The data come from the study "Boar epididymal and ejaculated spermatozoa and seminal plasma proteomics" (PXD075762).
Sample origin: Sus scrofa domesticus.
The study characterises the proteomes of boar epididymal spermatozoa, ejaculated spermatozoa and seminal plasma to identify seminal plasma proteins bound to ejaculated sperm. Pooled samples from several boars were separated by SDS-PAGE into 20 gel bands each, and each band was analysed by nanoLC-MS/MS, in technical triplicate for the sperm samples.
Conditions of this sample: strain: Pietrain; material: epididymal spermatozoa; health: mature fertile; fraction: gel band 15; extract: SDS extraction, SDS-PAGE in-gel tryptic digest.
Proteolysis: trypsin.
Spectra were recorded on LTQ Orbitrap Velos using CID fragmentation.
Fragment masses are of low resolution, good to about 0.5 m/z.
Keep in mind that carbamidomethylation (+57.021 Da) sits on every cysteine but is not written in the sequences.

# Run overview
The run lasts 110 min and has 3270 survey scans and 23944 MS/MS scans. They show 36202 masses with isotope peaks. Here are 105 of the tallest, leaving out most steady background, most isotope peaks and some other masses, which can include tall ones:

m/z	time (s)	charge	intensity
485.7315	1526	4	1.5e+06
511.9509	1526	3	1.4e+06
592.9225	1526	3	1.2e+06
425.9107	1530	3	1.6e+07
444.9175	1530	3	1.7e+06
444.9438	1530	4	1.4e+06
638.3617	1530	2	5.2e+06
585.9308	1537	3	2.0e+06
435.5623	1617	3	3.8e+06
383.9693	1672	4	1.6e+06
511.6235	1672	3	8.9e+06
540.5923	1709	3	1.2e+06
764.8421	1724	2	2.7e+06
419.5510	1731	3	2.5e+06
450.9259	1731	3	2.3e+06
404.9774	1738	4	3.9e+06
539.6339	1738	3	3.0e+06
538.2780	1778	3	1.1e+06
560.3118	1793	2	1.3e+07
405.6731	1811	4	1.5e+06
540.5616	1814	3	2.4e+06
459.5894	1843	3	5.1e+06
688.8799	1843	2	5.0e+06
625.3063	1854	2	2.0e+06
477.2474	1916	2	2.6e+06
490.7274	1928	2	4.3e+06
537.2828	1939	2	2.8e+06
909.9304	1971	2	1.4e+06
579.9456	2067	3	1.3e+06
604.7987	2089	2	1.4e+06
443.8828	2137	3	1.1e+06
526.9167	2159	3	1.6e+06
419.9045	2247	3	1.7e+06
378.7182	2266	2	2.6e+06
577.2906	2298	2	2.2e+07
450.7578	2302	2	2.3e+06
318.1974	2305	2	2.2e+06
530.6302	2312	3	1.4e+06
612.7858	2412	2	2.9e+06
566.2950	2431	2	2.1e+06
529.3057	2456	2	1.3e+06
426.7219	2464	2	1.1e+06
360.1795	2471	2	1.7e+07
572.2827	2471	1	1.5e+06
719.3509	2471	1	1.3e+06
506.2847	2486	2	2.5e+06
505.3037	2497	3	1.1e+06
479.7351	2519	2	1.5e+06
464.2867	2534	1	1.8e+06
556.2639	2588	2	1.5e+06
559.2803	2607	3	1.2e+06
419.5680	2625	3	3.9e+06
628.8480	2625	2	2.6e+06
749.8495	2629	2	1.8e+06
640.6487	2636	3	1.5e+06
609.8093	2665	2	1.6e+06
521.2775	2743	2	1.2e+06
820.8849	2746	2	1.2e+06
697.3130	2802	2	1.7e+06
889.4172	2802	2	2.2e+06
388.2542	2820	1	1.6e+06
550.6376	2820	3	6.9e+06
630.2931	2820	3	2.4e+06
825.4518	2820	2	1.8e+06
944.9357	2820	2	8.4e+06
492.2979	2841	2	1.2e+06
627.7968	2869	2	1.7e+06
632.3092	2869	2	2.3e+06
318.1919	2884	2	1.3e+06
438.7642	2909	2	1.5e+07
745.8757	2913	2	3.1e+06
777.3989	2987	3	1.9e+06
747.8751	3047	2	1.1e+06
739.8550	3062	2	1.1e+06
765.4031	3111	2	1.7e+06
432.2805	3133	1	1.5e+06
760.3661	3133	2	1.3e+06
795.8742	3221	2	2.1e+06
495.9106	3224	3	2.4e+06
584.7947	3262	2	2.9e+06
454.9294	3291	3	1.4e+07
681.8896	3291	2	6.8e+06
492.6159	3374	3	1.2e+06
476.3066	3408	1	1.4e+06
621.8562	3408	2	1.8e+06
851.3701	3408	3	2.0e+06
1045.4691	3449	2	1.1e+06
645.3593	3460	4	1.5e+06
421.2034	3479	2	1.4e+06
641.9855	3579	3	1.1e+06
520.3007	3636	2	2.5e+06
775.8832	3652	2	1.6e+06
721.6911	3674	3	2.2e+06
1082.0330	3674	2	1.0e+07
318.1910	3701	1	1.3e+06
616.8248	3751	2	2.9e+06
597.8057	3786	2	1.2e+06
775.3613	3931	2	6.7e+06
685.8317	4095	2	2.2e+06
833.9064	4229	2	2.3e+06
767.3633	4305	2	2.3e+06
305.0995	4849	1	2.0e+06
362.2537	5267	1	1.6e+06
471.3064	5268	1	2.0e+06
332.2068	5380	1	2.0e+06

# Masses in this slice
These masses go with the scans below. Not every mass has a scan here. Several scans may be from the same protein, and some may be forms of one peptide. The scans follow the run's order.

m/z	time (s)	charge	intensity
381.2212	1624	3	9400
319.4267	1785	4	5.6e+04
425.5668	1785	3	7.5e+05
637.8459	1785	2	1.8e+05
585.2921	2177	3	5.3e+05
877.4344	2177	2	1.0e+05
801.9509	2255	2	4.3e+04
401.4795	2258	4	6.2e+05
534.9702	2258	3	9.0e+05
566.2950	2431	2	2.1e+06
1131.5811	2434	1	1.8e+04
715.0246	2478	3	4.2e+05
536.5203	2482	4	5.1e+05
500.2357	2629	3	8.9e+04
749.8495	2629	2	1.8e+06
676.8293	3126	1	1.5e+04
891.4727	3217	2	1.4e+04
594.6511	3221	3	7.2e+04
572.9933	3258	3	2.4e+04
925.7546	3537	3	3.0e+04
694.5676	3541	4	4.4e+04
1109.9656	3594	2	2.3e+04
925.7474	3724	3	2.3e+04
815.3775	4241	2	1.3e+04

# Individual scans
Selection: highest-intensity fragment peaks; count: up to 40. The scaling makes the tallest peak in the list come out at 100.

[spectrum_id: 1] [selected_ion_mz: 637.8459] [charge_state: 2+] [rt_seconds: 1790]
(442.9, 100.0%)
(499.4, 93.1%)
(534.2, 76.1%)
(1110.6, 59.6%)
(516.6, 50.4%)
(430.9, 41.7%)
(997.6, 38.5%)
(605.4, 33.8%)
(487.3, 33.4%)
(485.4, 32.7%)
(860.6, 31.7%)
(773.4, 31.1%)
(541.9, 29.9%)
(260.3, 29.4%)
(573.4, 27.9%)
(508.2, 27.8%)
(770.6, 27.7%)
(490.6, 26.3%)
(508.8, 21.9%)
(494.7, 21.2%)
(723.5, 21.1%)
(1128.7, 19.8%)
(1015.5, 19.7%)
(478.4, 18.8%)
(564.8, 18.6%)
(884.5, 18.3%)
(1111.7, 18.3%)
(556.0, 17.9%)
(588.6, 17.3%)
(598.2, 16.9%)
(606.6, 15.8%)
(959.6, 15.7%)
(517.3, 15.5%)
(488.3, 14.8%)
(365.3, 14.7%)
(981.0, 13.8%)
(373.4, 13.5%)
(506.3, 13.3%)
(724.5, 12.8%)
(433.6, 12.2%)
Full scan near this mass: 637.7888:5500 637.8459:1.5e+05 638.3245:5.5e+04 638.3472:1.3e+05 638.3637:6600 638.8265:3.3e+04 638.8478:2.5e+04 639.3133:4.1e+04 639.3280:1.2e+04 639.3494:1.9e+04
Likeliest peptide: ELGDHVHNLIK
Assignment confidence: almost certain, 99%
Source protein: Ferritin (A0A8D1JAQ7)
Assignments: 260.3 y2, 373.4 y3, 430.9 y7^2, 487.3 y4, 488.3 y4 isotope, 516.6 y9^2, 534.2 b5-H2O, 573.4 y10^2, 723.5 y6, 724.5 y6 isotope, 860.6 y7, 884.5 b8-H2O, 997.6 b9-H2O, 1015.5 b9, 1110.6 b10-H2O, 1128.7 b10 or y10-NH3

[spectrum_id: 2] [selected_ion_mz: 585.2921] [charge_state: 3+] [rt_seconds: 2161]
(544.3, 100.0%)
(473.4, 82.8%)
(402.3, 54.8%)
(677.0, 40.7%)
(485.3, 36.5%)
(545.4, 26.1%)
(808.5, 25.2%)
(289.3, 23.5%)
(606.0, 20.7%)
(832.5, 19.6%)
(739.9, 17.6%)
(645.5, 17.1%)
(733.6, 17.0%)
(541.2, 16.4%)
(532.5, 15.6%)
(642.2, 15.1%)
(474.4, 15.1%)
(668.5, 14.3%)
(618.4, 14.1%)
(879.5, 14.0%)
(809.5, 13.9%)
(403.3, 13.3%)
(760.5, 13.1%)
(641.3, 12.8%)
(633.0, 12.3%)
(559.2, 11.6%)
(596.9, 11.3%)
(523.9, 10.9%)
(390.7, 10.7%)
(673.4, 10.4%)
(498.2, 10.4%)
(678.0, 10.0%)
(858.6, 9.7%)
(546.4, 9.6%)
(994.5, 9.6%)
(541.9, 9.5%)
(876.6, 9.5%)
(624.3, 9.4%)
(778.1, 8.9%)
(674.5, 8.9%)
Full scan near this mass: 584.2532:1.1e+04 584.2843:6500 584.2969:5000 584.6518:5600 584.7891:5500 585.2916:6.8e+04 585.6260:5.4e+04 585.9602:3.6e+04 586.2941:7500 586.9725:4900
Likeliest peptide: VRQNFYADSEAAINR
Assignment confidence: almost certain, 99%
Source protein: Ferritin (A0A8D1JAQ7)
Assignments: 289.3 y2, 402.3 y3, 403.3 y3 isotope, 473.4 y4, 474.4 y4 isotope, 498.2 b4 or b8^2, 532.5 b9-H2O^2, 541.2 b9^2, 544.3 y5, 545.4 y5 isotope, 596.9 b10-H2O^2, 606.0 b10^2, 641.3 b11^2, 645.5 b5, 673.4 y6, 677.0 b12^2, 733.6 b13^2, 760.5 y7, 808.5 b6, 809.5 b6 isotope, 879.5 b7, 994.5 b8

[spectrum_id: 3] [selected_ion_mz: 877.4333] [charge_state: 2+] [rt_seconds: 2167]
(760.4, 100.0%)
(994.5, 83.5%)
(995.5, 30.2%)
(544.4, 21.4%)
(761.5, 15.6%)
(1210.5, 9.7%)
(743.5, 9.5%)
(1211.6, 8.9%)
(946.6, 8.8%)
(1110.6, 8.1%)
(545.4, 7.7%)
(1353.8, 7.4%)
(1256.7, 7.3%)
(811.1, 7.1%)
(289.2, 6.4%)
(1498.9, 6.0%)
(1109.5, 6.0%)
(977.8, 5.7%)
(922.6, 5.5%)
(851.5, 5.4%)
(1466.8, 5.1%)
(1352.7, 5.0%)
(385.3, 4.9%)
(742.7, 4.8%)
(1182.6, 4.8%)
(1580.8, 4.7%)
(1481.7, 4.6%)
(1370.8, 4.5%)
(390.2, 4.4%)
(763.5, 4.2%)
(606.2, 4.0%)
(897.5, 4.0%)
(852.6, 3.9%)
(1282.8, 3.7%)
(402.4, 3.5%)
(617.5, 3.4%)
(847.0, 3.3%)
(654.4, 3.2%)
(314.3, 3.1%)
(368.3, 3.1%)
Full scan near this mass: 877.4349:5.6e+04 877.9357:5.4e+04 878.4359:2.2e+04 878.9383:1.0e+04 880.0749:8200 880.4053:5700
Same neutral mass as scan 2, in a different charge state and at about the same time. Shared peaks include scan 2's b8, y2, y3, y5 and y7.
Likeliest peptide: VRQNFYADSEAAINR
Assignment confidence: almost certain, 99%
Source protein: Ferritin (A0A8D1JAQ7)
Assignments: 289.2 y2, 385.3 y3-NH3, 402.4 y3, 544.4 y5, 545.4 y5 isotope, 617.5 a5, 743.5 y7-NH3, 760.4 y7, 761.5 y7 isotope, 851.5 a7, 946.6 y9, 994.5 b8, 995.5 b8 isotope, 1109.5 y10, 1182.6 a10, 1210.5 b10, 1211.6 b10 isotope, 1256.7 y11, 1353.8 y12-NH3, 1370.8 y12, 1481.7 y13-NH3, 1498.9 y13

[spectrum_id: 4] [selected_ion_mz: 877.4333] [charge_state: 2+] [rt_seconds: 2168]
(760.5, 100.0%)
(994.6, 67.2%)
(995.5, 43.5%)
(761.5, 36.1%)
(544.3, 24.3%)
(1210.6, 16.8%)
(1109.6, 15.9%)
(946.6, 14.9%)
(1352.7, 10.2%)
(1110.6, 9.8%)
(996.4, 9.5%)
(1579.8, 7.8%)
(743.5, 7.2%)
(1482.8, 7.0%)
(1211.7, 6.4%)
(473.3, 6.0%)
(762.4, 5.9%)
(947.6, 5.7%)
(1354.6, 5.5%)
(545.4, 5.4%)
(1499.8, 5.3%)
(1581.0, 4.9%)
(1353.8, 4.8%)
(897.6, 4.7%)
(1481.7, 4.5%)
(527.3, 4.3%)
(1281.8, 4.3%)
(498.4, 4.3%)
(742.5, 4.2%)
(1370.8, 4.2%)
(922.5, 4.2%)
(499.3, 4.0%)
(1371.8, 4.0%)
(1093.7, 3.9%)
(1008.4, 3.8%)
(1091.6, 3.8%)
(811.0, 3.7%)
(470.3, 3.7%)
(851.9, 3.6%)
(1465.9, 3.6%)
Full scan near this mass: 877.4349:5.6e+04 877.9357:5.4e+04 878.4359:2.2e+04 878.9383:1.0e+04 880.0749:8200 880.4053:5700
Same precursor as scan 3 and at about the same time. Recurring here: that scan's b8, b10, y5, y7, y9, y10 and y12.
Likeliest peptide: VRQNFYADSEAAINR
Assignment confidence: almost certain, 99%
Source protein: Ferritin (A0A8D1JAQ7)
Assignments: 470.3 a4, 473.3 y4, 498.4 b4, 527.3 y5-NH3, 544.3 y5, 545.4 y5 isotope, 742.5 y7-H2O, 743.5 y7-NH3, 760.5 y7, 761.5 y7 isotope, 946.6 y9, 947.6 y9 isotope, 994.6 b8, 995.5 b8 isotope, 1091.6 y10-H2O, 1109.6 y10, 1110.6 y10 isotope, 1210.6 b10, 1211.7 b10 isotope, 1281.8 b11, 1352.7 b12, 1353.8 b12 isotope, 1370.8 y12, 1371.8 y12 isotope, 1465.9 b13, 1481.7 y13-NH3, 1579.8 b14, 1581.0 b14 isotope

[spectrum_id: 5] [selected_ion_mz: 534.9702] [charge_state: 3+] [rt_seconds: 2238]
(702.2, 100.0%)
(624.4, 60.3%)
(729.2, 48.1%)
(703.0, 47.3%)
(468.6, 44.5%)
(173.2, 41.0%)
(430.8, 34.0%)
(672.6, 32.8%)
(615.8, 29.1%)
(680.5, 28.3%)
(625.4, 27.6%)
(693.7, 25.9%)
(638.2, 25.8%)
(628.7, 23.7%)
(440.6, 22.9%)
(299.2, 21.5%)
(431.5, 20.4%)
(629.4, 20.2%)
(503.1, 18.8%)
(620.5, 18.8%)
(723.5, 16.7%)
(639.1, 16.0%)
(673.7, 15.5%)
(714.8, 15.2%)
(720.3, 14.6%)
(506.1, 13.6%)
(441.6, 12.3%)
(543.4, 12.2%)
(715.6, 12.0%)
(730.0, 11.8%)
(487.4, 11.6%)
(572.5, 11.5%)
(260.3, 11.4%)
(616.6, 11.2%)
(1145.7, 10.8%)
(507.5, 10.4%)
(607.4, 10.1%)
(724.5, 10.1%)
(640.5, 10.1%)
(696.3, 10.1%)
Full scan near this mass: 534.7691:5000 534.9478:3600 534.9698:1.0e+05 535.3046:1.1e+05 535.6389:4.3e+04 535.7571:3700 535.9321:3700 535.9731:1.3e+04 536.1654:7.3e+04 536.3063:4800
Relative to scan 1, this peptide measures about 328.21 Da heavier. The peaks in common include scan 1's y2, y4, y6 and y7^2.
Likeliest peptide: SIKELGDHVHNLIK
Assignment confidence: almost certain, 99%
Source protein: Ferritin (A0A8D1JAQ7)
Assignments: 173.2 a2, 260.3 y2, 430.8 y7^2, 468.6 y12^3, 487.4 y4, 506.1 y13^3, 543.4 a5, 615.8 b11^2, 624.4 y5, 625.4 y5 isotope, 638.2 y11^2, 672.6 b12^2, 702.2 y12^2, 723.5 y6, 724.5 y6 isotope, 729.2 b13^2, 1145.7 y10

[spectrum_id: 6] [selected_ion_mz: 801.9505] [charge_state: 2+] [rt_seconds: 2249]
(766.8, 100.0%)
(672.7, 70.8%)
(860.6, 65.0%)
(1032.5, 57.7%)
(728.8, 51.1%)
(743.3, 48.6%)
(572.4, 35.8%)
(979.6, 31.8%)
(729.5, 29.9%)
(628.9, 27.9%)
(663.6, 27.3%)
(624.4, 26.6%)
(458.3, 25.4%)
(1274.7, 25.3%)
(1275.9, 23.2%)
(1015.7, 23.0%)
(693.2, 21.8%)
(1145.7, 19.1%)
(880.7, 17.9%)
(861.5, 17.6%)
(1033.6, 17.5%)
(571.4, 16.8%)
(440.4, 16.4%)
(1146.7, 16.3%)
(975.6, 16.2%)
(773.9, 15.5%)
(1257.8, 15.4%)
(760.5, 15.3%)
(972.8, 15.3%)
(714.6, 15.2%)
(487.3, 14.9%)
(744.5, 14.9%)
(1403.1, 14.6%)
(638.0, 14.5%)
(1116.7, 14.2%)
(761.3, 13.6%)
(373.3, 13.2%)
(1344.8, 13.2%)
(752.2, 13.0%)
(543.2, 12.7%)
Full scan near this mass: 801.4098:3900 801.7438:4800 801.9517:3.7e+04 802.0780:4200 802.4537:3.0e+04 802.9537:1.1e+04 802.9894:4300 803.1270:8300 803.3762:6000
Same neutral mass as scan 5, at another charge and at about the same time. Recurring here: that scan's b12^2, b13^2, y4, y5, y10 and y11^2.
Likeliest peptide: SIKELGDHVHNLIK
Assignment confidence: almost certain, 99%
Source protein: Ferritin (A0A8D1JAQ7)
Assignments: 373.3 y3, 440.4 b4-H2O, 458.3 b4, 487.3 y4, 571.4 b5, 624.4 y5, 628.9 y11-H2O^2, 638.0 y11^2, 672.7 b12^2, 728.8 b13^2, 743.3 b7, 744.5 b7 isotope, 860.6 y7, 861.5 y7 isotope, 975.6 y8, 979.6 b9, 1032.5 y9, 1033.6 y9 isotope, 1116.7 b10, 1145.7 y10, 1146.7 y10 isotope, 1257.8 y11-NH3, 1274.7 y11, 1275.9 y11 isotope

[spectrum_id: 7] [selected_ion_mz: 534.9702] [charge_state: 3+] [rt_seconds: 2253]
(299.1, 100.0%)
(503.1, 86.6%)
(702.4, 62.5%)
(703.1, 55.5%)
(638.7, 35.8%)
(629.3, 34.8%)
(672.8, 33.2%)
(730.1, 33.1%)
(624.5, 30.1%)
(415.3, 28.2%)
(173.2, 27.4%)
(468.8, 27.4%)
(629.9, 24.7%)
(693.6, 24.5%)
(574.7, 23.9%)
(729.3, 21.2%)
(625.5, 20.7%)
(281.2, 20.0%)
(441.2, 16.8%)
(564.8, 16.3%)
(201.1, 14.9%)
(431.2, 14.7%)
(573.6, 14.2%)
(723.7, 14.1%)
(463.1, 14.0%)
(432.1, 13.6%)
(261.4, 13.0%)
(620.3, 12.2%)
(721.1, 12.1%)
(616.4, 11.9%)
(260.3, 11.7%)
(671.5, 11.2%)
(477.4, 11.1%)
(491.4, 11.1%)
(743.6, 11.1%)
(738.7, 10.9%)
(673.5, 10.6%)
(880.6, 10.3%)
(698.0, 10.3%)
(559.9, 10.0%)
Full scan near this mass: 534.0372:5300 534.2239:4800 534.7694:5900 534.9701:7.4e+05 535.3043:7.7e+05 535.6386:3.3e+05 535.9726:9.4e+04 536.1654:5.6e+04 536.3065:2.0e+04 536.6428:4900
The same precursor as scan 5 and at about the same time. Shared peaks include that scan's b12^2, b13^2, y2, y5, y6 and y7^2.
Likeliest peptide: SIKELGDHVHNLIK
Assignment confidence: almost certain, 99%
Source protein: Ferritin (A0A8D1JAQ7)
Assignments: 173.2 a2, 201.1 b2, 260.3 y2, 431.2 y7^2, 441.2 b8^2 or b4-NH3, 573.6 y10^2, 624.5 y5, 672.8 b12^2, 723.7 y6, 729.3 b13^2, 743.6 b7, 880.6 b8

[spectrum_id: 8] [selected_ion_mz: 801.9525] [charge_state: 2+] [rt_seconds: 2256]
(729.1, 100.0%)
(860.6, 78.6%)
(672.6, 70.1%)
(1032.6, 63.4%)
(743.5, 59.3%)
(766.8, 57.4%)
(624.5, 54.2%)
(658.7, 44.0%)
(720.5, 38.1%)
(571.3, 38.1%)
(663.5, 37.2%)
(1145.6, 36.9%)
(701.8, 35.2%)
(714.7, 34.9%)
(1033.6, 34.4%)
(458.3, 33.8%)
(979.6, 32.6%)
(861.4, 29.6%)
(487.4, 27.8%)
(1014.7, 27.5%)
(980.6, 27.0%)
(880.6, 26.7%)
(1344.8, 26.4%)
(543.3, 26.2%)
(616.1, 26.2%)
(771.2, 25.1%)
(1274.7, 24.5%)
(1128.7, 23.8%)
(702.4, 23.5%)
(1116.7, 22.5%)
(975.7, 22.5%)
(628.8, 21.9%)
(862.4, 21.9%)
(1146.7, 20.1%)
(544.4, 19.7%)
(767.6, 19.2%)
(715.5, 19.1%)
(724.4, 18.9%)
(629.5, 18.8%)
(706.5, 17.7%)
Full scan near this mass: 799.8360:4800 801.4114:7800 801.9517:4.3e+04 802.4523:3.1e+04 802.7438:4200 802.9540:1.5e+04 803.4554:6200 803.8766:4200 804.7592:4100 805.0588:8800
Same neutral mass as scan 5, at another charge and at about the same time. Recurring here: scan 5's b11^2, b12^2, b13^2, y4, y5, y10 and y12^2.
Likeliest peptide: SIKELGDHVHNLIK
Assignment confidence: almost certain, 99%
Source protein: Ferritin (A0A8D1JAQ7)
Assignments: 458.3 b4, 487.4 y4, 571.3 b5, 616.1 b11^2, 624.5 y5, 672.6 b12^2, 701.8 y12^2, 706.5 y6-NH3, 729.1 b13^2, 743.5 b7, 860.6 y7, 861.4 y7 isotope, 880.6 b8, 975.7 y8, 979.6 b9, 1014.7 y9-H2O, 1032.6 y9, 1033.6 y9 isotope, 1116.7 b10, 1128.7 y10-NH3, 1145.6 y10, 1146.7 y10 isotope, 1274.7 y11

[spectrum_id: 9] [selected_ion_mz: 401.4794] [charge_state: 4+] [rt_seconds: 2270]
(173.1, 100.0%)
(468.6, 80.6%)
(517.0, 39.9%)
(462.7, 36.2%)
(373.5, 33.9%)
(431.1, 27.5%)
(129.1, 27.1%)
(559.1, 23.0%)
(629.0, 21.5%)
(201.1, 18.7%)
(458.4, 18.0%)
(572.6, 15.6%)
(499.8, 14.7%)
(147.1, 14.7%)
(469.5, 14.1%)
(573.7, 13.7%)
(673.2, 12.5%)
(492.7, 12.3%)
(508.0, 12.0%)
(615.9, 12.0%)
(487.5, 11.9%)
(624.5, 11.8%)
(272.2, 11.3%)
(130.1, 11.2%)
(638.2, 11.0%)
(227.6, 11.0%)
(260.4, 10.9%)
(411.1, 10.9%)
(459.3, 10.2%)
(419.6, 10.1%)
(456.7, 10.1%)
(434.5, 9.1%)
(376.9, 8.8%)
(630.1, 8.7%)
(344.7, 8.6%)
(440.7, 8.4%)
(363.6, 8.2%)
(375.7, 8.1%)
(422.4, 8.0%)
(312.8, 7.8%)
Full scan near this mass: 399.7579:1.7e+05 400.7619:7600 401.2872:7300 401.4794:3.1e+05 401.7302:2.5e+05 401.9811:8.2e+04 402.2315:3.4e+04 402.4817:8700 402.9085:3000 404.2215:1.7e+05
Same neutral mass as scan 5, in a different charge state. Shared peaks include scan 5's b11^2, y2, y4, y5, y7^2, y11^2 and y12^3.
Likeliest peptide: SIKELGDHVHNLIK
Assignment confidence: almost certain, 99%
Source protein: Ferritin (A0A8D1JAQ7)
Assignments: 147.1 y1, 173.1 a2, 201.1 b2, 260.4 y2, 312.8 y5^2, 373.5 y3, 431.1 y7^2, 458.4 b4, 468.6 y12^3, 487.5 y4, 517.0 y9^2, 559.1 b10^2, 615.9 b11^2, 624.5 y5, 638.2 y11^2

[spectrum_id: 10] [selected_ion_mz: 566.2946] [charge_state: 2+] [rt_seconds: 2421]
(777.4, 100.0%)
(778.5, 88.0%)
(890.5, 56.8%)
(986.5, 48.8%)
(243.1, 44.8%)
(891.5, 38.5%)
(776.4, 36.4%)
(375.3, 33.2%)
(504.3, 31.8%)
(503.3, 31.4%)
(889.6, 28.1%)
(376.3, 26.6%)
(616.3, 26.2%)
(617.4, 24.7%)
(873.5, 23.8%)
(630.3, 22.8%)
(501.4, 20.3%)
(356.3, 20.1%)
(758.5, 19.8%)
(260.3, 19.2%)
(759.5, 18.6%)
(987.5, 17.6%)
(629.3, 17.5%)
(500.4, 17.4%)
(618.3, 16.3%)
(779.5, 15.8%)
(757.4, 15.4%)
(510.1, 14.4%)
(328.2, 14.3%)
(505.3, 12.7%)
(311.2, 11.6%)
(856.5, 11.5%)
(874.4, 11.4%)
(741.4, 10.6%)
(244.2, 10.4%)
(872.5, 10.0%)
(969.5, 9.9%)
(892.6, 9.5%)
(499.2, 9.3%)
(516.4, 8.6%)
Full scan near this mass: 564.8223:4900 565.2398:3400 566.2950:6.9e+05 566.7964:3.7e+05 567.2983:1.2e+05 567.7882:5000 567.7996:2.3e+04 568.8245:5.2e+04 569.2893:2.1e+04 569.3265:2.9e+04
Likeliest peptide: GGQICLQDIK
Assignment confidence: almost certain, 99%
Source protein: Ferritin (A0A8D1JAQ7)
Assignments: 243.1 b3, 260.3 y2, 328.2 a4, 356.3 b4, 375.3 y3, 499.2 b5-NH3, 503.3 y4, 516.4 b5, 616.3 y5, 629.3 b6, 757.4 b7, 776.4 y6, 872.5 b8 or y7-NH3, 889.6 y7

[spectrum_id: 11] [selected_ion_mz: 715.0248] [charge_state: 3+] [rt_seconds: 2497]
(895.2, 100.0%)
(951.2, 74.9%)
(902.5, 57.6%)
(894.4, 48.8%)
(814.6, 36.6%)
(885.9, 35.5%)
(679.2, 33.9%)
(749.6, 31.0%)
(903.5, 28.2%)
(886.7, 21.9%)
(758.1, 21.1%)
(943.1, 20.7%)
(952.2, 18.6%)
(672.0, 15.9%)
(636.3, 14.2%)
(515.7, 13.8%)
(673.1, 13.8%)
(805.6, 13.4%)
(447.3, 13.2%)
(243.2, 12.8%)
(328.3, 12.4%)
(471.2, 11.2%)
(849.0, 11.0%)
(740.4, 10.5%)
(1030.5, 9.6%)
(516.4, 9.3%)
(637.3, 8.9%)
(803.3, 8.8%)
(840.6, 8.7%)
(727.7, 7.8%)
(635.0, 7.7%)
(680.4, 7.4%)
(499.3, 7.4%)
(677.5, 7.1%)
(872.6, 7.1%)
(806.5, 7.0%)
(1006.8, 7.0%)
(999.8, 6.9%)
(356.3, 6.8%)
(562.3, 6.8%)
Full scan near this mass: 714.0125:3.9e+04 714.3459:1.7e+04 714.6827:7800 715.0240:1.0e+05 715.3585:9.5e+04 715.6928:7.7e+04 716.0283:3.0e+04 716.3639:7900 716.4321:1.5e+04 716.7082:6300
Likeliest peptide: GGQICLQDIKKPDQDNWK
Assignment confidence: almost certain, 99%
Source protein: Ferritin (A0A8D1JAQ7)
Assignments: 243.2 b3, 328.3 a4, 356.3 b4, 447.3 y3, 499.3 b5-NH3, 515.7 y8^2, 562.3 y4, 636.3 y10^2, 727.7 b13^2, 740.4 b7-NH3, 758.1 y12^2, 805.6 y13-H2O^2, 814.6 y13^2, 849.0 b15^2, 872.6 b8, 894.4 y14^2, 902.5 y7, 903.5 y7 isotope, 951.2 y15^2, 1030.5 y8

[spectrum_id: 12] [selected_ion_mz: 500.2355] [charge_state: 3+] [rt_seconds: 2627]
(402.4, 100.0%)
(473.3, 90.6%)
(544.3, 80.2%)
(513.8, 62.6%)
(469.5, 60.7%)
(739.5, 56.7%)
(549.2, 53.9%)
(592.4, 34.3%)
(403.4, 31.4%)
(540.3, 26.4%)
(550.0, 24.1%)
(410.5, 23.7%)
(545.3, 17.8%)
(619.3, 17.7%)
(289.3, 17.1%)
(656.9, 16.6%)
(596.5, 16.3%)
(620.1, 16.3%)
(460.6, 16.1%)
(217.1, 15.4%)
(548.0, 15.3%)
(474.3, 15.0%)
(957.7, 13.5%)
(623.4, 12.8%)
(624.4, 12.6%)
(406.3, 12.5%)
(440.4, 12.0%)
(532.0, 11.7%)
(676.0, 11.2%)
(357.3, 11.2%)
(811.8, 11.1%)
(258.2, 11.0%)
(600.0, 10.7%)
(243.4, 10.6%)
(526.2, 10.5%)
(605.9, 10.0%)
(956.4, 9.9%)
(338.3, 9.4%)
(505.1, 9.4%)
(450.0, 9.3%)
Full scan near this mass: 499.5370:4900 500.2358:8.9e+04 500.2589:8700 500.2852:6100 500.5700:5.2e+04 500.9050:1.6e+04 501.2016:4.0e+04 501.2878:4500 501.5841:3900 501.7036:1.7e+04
Relative to scan 3, the neutral mass is about 255.17 Da lighter. The peaks in common include scan 3's y2, y3 and y5. Shifted by that mass: scan 3's b8 to 739.5 (b6 here).
Likeliest peptide: QNFYADSEAAINR
Assignment confidence: almost certain, 99%
Source protein: Ferritin (A0A8D1JAQ7)
Assignments: 289.3 y2, 402.4 y3, 403.4 y3 isotope, 469.5 b8-H2O^2, 473.3 y4, 474.3 y4 isotope, 513.8 b9^2, 540.3 b10-H2O^2, 544.3 y5, 545.3 y5 isotope, 549.2 b10^2, 605.9 b11^2, 739.5 b6

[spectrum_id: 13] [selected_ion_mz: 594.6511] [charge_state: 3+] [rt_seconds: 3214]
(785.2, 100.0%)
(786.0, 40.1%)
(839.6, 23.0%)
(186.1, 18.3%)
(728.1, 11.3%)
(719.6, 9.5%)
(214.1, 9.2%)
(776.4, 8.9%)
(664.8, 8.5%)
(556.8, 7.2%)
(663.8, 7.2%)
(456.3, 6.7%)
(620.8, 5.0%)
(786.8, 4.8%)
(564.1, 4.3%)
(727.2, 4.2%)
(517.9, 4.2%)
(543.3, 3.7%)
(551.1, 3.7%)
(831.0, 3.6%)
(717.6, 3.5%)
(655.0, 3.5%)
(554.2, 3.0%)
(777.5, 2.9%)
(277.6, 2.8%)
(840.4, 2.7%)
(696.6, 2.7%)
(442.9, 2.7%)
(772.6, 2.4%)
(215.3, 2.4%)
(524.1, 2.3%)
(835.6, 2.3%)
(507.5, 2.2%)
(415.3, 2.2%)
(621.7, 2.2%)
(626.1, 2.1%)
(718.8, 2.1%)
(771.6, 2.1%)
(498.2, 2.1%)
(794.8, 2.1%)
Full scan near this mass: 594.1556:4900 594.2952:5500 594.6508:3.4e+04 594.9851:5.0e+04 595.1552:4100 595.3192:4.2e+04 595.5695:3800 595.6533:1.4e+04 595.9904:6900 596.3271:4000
Likeliest peptide: NVNQSLLELHTLASDK
Assignment confidence: almost certain, 99%
Source protein: Ferritin (A0A8D1JAQ7)
Assignments: 186.1 a2, 214.1 b2, 456.3 b4, 507.5 y9^2, 543.3 b5, 564.1 y10^2, 663.8 y12^2, 717.6 b13^2, 728.1 y13^2, 771.6 y7, 776.4 y14-H2O^2 or y14-NH3^2, 785.2 y14^2

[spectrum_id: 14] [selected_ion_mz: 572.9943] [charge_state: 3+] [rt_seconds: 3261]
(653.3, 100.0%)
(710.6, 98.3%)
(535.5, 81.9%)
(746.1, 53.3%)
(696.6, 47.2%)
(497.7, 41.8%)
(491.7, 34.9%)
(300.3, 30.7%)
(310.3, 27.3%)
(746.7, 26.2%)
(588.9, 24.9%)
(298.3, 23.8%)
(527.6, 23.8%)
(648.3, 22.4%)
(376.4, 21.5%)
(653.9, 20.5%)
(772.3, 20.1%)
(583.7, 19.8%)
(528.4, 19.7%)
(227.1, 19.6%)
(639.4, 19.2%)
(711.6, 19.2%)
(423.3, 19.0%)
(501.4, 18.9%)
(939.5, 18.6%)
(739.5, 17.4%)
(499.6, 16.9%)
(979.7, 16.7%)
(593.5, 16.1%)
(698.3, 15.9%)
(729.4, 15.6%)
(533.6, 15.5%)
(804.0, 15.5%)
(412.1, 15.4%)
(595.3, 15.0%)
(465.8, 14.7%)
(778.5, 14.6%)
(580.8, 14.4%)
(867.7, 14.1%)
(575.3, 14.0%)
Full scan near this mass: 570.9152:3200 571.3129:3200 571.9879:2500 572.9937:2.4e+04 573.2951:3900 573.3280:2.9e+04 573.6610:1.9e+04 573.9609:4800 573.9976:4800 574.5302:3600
Likeliest peptide: [Acetyl]-ALADKRLENLQIYK
Assignment confidence: almost certain, 99%
Source protein: Ankyrin repeat and EF-hand domain containing 1 (A0A8D0TF36)
Assignments: 227.1 b2, 298.3 b3, 310.3 y2, 423.3 y3, 497.7 y12^3, 527.6 b9^2, 535.5 y13^3, 588.9 y9^2, 648.3 b11^2, 653.3 y10^2, 710.6 y11^2, 746.1 y12^2, 778.5 y6, 939.5 b8

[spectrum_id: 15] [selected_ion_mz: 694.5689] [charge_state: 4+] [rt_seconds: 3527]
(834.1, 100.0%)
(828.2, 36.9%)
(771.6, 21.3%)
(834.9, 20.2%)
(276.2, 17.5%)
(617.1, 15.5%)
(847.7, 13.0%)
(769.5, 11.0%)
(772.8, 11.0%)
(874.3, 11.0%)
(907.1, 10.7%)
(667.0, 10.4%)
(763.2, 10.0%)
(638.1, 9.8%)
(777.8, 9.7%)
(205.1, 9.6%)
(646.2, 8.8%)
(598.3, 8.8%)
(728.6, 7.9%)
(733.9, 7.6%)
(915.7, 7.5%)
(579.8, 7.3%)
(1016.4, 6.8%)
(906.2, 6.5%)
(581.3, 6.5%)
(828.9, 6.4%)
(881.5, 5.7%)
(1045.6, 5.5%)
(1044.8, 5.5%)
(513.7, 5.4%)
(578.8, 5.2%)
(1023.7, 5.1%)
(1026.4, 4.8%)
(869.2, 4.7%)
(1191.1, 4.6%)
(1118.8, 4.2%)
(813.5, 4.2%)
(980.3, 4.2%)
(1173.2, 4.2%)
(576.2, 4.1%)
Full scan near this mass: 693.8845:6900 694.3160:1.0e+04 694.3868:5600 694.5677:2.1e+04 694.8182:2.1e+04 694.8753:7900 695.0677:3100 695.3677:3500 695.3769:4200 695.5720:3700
Likeliest peptide: M[Oxidation]GAPDSGLAEYLFDKHTLGNENNQH at M+1
Assignment confidence: more likely than not, 80%
Source protein: Ferritin (A0A8D1JAQ7), if the peptide is right
Assignments: 205.1 b2, 276.2 b3, 513.7 y9^2, 646.2 y11^2, 763.2 y20^3, 777.8 y13^2, 828.2 y22-H2O^3 or y22-NH3^3, 834.1 y14^2, 915.7 y15^2, 980.3 y16^2, 1026.4 y9

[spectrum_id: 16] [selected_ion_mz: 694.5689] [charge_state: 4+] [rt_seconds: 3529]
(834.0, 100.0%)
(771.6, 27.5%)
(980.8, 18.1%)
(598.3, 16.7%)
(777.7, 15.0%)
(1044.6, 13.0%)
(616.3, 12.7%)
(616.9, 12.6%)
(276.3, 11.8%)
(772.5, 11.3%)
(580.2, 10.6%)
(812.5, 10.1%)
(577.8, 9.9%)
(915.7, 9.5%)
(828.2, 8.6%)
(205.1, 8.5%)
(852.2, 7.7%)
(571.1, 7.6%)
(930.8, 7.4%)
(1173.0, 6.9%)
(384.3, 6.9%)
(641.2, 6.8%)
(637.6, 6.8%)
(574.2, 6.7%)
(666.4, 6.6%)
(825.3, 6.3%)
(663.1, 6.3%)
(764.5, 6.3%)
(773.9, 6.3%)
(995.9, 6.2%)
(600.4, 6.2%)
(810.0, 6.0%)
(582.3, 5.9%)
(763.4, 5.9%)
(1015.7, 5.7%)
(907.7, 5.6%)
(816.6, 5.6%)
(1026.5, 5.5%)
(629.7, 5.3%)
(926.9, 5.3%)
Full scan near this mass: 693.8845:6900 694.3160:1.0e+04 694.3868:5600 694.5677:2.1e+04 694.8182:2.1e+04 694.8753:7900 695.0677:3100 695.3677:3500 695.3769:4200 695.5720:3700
Likeliest peptide: M[Oxidation]GAPDSGLAEYLFDKHTLGNENNQH at M+1
Assignment confidence: almost certain, 98%
Source protein: Ferritin (A0A8D1JAQ7)
Assignments: 205.1 b2, 276.3 b3, 582.3 y10^2, 641.2 y5, 763.4 y20^3, 777.7 y13^2, 812.5 y7, 816.6 b9, 834.0 y14^2 or y22^3, 915.7 y15^2, 1015.7 y17^2, 1026.5 y9

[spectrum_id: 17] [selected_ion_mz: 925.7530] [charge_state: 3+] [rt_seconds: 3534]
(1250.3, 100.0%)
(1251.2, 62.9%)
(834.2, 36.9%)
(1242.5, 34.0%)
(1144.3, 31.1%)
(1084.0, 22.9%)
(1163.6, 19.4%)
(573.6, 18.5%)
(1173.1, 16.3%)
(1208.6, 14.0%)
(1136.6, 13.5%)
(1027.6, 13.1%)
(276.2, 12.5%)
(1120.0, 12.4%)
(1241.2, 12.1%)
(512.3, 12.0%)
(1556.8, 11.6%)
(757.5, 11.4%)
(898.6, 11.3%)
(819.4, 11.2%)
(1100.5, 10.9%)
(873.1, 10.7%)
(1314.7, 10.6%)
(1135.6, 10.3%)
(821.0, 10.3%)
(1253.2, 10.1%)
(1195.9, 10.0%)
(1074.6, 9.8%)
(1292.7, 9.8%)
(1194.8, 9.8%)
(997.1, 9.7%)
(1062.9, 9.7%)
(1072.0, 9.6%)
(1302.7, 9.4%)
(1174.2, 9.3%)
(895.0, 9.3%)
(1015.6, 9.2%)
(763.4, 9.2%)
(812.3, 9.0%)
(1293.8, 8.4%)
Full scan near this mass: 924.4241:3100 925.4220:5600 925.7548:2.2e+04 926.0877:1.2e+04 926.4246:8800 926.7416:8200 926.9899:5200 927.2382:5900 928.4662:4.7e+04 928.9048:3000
Likeliest peptide: M[Oxidation]GAPDSGLAEYLFDKHTLGNENNQH at M+1
Assignment confidence: highly likely, 90%
Source protein: Ferritin (A0A8D1JAQ7)
Assignments: 276.2 b3, 512.3 y4, 763.4 y20^3, 812.3 y7, 834.2 y14^2, 1015.6 y17^2, 1072.0 y18^2, 1100.5 y19^2, 1144.3 y20^2, 1163.6 y10, 1241.2 y22-H2O^2, 1250.3 y22^2

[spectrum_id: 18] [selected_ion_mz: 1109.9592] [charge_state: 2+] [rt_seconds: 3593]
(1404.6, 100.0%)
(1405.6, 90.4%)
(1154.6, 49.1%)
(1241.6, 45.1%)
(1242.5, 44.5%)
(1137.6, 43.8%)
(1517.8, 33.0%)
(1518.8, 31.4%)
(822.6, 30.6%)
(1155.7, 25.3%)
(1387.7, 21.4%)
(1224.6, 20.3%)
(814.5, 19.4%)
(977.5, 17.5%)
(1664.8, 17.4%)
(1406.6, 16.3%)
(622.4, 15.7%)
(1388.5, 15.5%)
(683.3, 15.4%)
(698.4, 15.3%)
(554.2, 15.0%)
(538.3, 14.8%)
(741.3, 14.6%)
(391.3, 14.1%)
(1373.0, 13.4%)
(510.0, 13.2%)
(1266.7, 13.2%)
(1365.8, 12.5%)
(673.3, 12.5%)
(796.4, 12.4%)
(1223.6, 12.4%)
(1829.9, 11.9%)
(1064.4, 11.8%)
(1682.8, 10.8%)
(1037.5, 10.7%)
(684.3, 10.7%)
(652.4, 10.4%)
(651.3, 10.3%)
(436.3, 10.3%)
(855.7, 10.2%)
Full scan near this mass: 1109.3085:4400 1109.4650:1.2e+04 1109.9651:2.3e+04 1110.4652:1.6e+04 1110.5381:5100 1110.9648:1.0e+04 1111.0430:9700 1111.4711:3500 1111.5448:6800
Likeliest peptide: TCEYFIYSGCDGNLNNYK at M+1
Assignment confidence: highly likely, 85%
Source protein: BPTI/Kunitz inhibitor domain-containing protein (A0A8D1DWH1)
Assignments: 391.3 b3, 538.3 y4, 554.2 b4, 651.3 y5, 673.3 a5, 683.3 b5-H2O, 796.4 b6-H2O, 814.5 b6, 822.6 y7, 977.5 b7, 1064.4 b8, 1137.6 y10-NH3, 1154.6 y10, 1155.7 y10 isotope, 1223.6 y11-H2O, 1224.6 y11-NH3, 1241.6 y11, 1242.5 y11 isotope, 1387.7 y12-NH3, 1388.5 y12-NH3 isotope, 1404.6 y12, 1405.6 y12 isotope, 1517.8 y13, 1518.8 y13 isotope, 1664.8 y14

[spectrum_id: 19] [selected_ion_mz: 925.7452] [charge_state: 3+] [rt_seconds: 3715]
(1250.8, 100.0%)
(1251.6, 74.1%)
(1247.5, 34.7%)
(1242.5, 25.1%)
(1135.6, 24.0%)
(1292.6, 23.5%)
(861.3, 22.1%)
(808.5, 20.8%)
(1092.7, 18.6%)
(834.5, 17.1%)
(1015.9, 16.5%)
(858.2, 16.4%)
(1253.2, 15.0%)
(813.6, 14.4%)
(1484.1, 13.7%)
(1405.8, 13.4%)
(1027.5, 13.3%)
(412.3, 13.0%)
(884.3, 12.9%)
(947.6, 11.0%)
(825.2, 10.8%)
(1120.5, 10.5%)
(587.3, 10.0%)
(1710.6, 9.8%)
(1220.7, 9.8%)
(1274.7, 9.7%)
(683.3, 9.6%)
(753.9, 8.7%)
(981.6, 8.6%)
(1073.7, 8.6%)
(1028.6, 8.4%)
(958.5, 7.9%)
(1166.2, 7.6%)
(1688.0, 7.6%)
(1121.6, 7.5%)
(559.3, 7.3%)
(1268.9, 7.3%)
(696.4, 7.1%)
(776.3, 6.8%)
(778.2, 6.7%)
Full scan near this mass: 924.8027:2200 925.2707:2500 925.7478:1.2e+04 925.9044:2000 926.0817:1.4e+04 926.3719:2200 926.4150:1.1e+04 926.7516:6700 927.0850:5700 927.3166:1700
Likeliest peptide: M[Oxidation]GAPDSGLAEYLFDKHTLGNENN[Deamidated]QH
Assignment confidence: less likely, 25%
Alternative assignments: M[Oxidation]GAPDSGLAEYLFDKHTLGNEN[Deamidated]NQH (less likely, 25%); M[Oxidation]GAPDSGLAEYLFDKHTLGN[Deamidated]ENNQH (less likely, 20%); M[Oxidation]GAPDSGLAEYLFDKHTLGNENNQ[Deamidated]H (less likely, 15%)
Localization is not certain.
Source protein: Ferritin (A0A8D1JAQ7)
Assignments, taking the likeliest candidate: 778.2 y13^2, 813.6 y7, 834.5 y14^2 or y22^3, 858.2 y23^3, 1015.9 y17^2, 1027.5 y9, 1028.6 y9 isotope, 1135.6 y20-H2O^2, 1250.8 y22^2, 1274.7 y11-H2O, 1292.6 y11

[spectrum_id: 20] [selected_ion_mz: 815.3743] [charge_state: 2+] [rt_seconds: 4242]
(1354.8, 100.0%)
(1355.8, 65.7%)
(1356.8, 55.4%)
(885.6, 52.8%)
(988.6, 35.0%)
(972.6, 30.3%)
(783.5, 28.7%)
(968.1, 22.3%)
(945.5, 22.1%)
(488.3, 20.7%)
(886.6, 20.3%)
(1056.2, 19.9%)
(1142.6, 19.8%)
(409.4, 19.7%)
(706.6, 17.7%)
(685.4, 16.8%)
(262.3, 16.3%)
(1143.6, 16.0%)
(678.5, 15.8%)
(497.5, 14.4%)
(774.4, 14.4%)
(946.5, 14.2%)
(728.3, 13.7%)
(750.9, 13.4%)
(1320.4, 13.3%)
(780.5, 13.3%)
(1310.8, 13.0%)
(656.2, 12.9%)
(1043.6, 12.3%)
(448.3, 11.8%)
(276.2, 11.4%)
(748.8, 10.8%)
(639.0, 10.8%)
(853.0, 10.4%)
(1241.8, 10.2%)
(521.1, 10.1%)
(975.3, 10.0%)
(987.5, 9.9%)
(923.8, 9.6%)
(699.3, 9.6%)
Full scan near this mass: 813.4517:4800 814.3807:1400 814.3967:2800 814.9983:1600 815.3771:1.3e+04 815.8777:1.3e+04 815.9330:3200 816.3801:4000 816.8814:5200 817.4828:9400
Likeliest peptide: M[Oxidation]GAPDSGLAEYLFDK
Assignment confidence: highly likely, 90%
Source protein: Ferritin (A0A8D1JAQ7)
Assignments: 262.3 y2, 276.2 b3, 409.4 y3, 488.3 b5, 685.4 y5, 885.6 y7, 886.6 y7 isotope, 945.5 b10, 946.5 b10 isotope, 1142.6 y10, 1143.6 y10 isotope, 1354.8 y12, 1355.8 y12 isotope

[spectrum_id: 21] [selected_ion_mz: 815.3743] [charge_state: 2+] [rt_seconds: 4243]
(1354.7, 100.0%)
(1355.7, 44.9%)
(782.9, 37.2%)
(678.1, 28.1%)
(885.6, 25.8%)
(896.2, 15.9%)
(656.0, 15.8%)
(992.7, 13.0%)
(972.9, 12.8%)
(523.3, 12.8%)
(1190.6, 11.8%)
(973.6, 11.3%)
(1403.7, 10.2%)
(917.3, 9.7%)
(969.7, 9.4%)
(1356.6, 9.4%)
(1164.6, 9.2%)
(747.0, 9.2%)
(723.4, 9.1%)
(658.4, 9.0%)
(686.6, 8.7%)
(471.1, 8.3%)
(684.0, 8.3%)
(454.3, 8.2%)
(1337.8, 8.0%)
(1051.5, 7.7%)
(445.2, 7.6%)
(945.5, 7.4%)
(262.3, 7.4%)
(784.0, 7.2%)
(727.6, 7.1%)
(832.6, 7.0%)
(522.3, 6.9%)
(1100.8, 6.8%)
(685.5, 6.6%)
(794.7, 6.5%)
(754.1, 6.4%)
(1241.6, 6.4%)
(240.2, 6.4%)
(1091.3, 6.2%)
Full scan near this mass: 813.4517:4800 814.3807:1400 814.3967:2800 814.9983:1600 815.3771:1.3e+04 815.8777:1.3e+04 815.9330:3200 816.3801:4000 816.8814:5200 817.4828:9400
The same precursor as scan 20 and at about the same time. Shared peaks include that scan's b10, y2, y5, y7 and y12.
Likeliest peptide: M[Oxidation]GAPDSGLAEYLFDK
Assignment confidence: highly likely, 90%
Source protein: Ferritin (A0A8D1JAQ7)
Assignments: 262.3 y2, 471.1 b5-NH3, 522.3 y4, 678.1 y12^2, 685.5 y5, 885.6 y7, 945.5 b10, 1337.8 y12-NH3, 1354.7 y12, 1355.7 y12 isotope

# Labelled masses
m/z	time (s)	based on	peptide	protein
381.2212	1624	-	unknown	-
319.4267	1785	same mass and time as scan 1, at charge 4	ELGDHVHNLIK	Ferritin (A0A8D1JAQ7)
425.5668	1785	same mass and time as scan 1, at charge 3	ELGDHVHNLIK	Ferritin (A0A8D1JAQ7)
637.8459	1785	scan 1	ELGDHVHNLIK	Ferritin (A0A8D1JAQ7)
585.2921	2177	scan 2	VRQNFYADSEAAINR	Ferritin (A0A8D1JAQ7)
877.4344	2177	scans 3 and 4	VRQNFYADSEAAINR	Ferritin (A0A8D1JAQ7)
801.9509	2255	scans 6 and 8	SIKELGDHVHNLIK	Ferritin (A0A8D1JAQ7)
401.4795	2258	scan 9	SIKELGDHVHNLIK	Ferritin (A0A8D1JAQ7)
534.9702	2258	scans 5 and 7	SIKELGDHVHNLIK	Ferritin (A0A8D1JAQ7)
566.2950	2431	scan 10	GGQICLQDIK	Ferritin (A0A8D1JAQ7)
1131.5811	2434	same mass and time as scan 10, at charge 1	GGQICLQDIK	Ferritin (A0A8D1JAQ7)
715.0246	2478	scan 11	GGQICLQDIKKPDQDNWK	Ferritin (A0A8D1JAQ7)
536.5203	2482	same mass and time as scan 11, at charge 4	GGQICLQDIKKPDQDNWK	Ferritin (A0A8D1JAQ7)
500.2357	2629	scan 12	QNFYADSEAAINR	Ferritin (A0A8D1JAQ7)
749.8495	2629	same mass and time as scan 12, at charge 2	QNFYADSEAAINR	Ferritin (A0A8D1JAQ7)
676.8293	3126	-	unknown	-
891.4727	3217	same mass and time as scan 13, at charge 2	NVNQSLLELHTLASDK	Ferritin (A0A8D1JAQ7)
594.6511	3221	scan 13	NVNQSLLELHTLASDK	Ferritin (A0A8D1JAQ7)
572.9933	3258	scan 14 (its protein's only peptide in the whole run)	[Acetyl]-ALADKRLENLQIYK	Ankyrin repeat and EF-hand domain containing 1 (A0A8D0TF36) (rests on one peptide)
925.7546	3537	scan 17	M[Oxidation]GAPDSGLAEYLFDKHTLGNENNQH at M+1	Ferritin (A0A8D1JAQ7)
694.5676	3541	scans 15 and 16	M[Oxidation]GAPDSGLAEYLFDKHTLGNENNQH at M+1	Ferritin (A0A8D1JAQ7)
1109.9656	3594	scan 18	TCEYFIYSGCDGNLNNYK at M+1	BPTI/Kunitz inhibitor domain-containing protein (A0A8D1DWH1)
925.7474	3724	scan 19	M[Oxidation]GAPDSGLAEYLFDKHTLGNENN[Deamidated]QH (site uncertain)	Ferritin (A0A8D1JAQ7)
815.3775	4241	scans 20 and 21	M[Oxidation]GAPDSGLAEYLFDK	Ferritin (A0A8D1JAQ7)

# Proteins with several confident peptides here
- Scans 1, 2, 3, 4, 5, 6, 7, 8, 9, 10, 11, 12, 13, 16, 17, 19, 20 and 21: 9 peptides of Ferritin (A0A8D1JAQ7). These scans cover residues 68-82, 137-154, 169-184 and 204-242 of its 242 residues. Scan 15 may belong here too.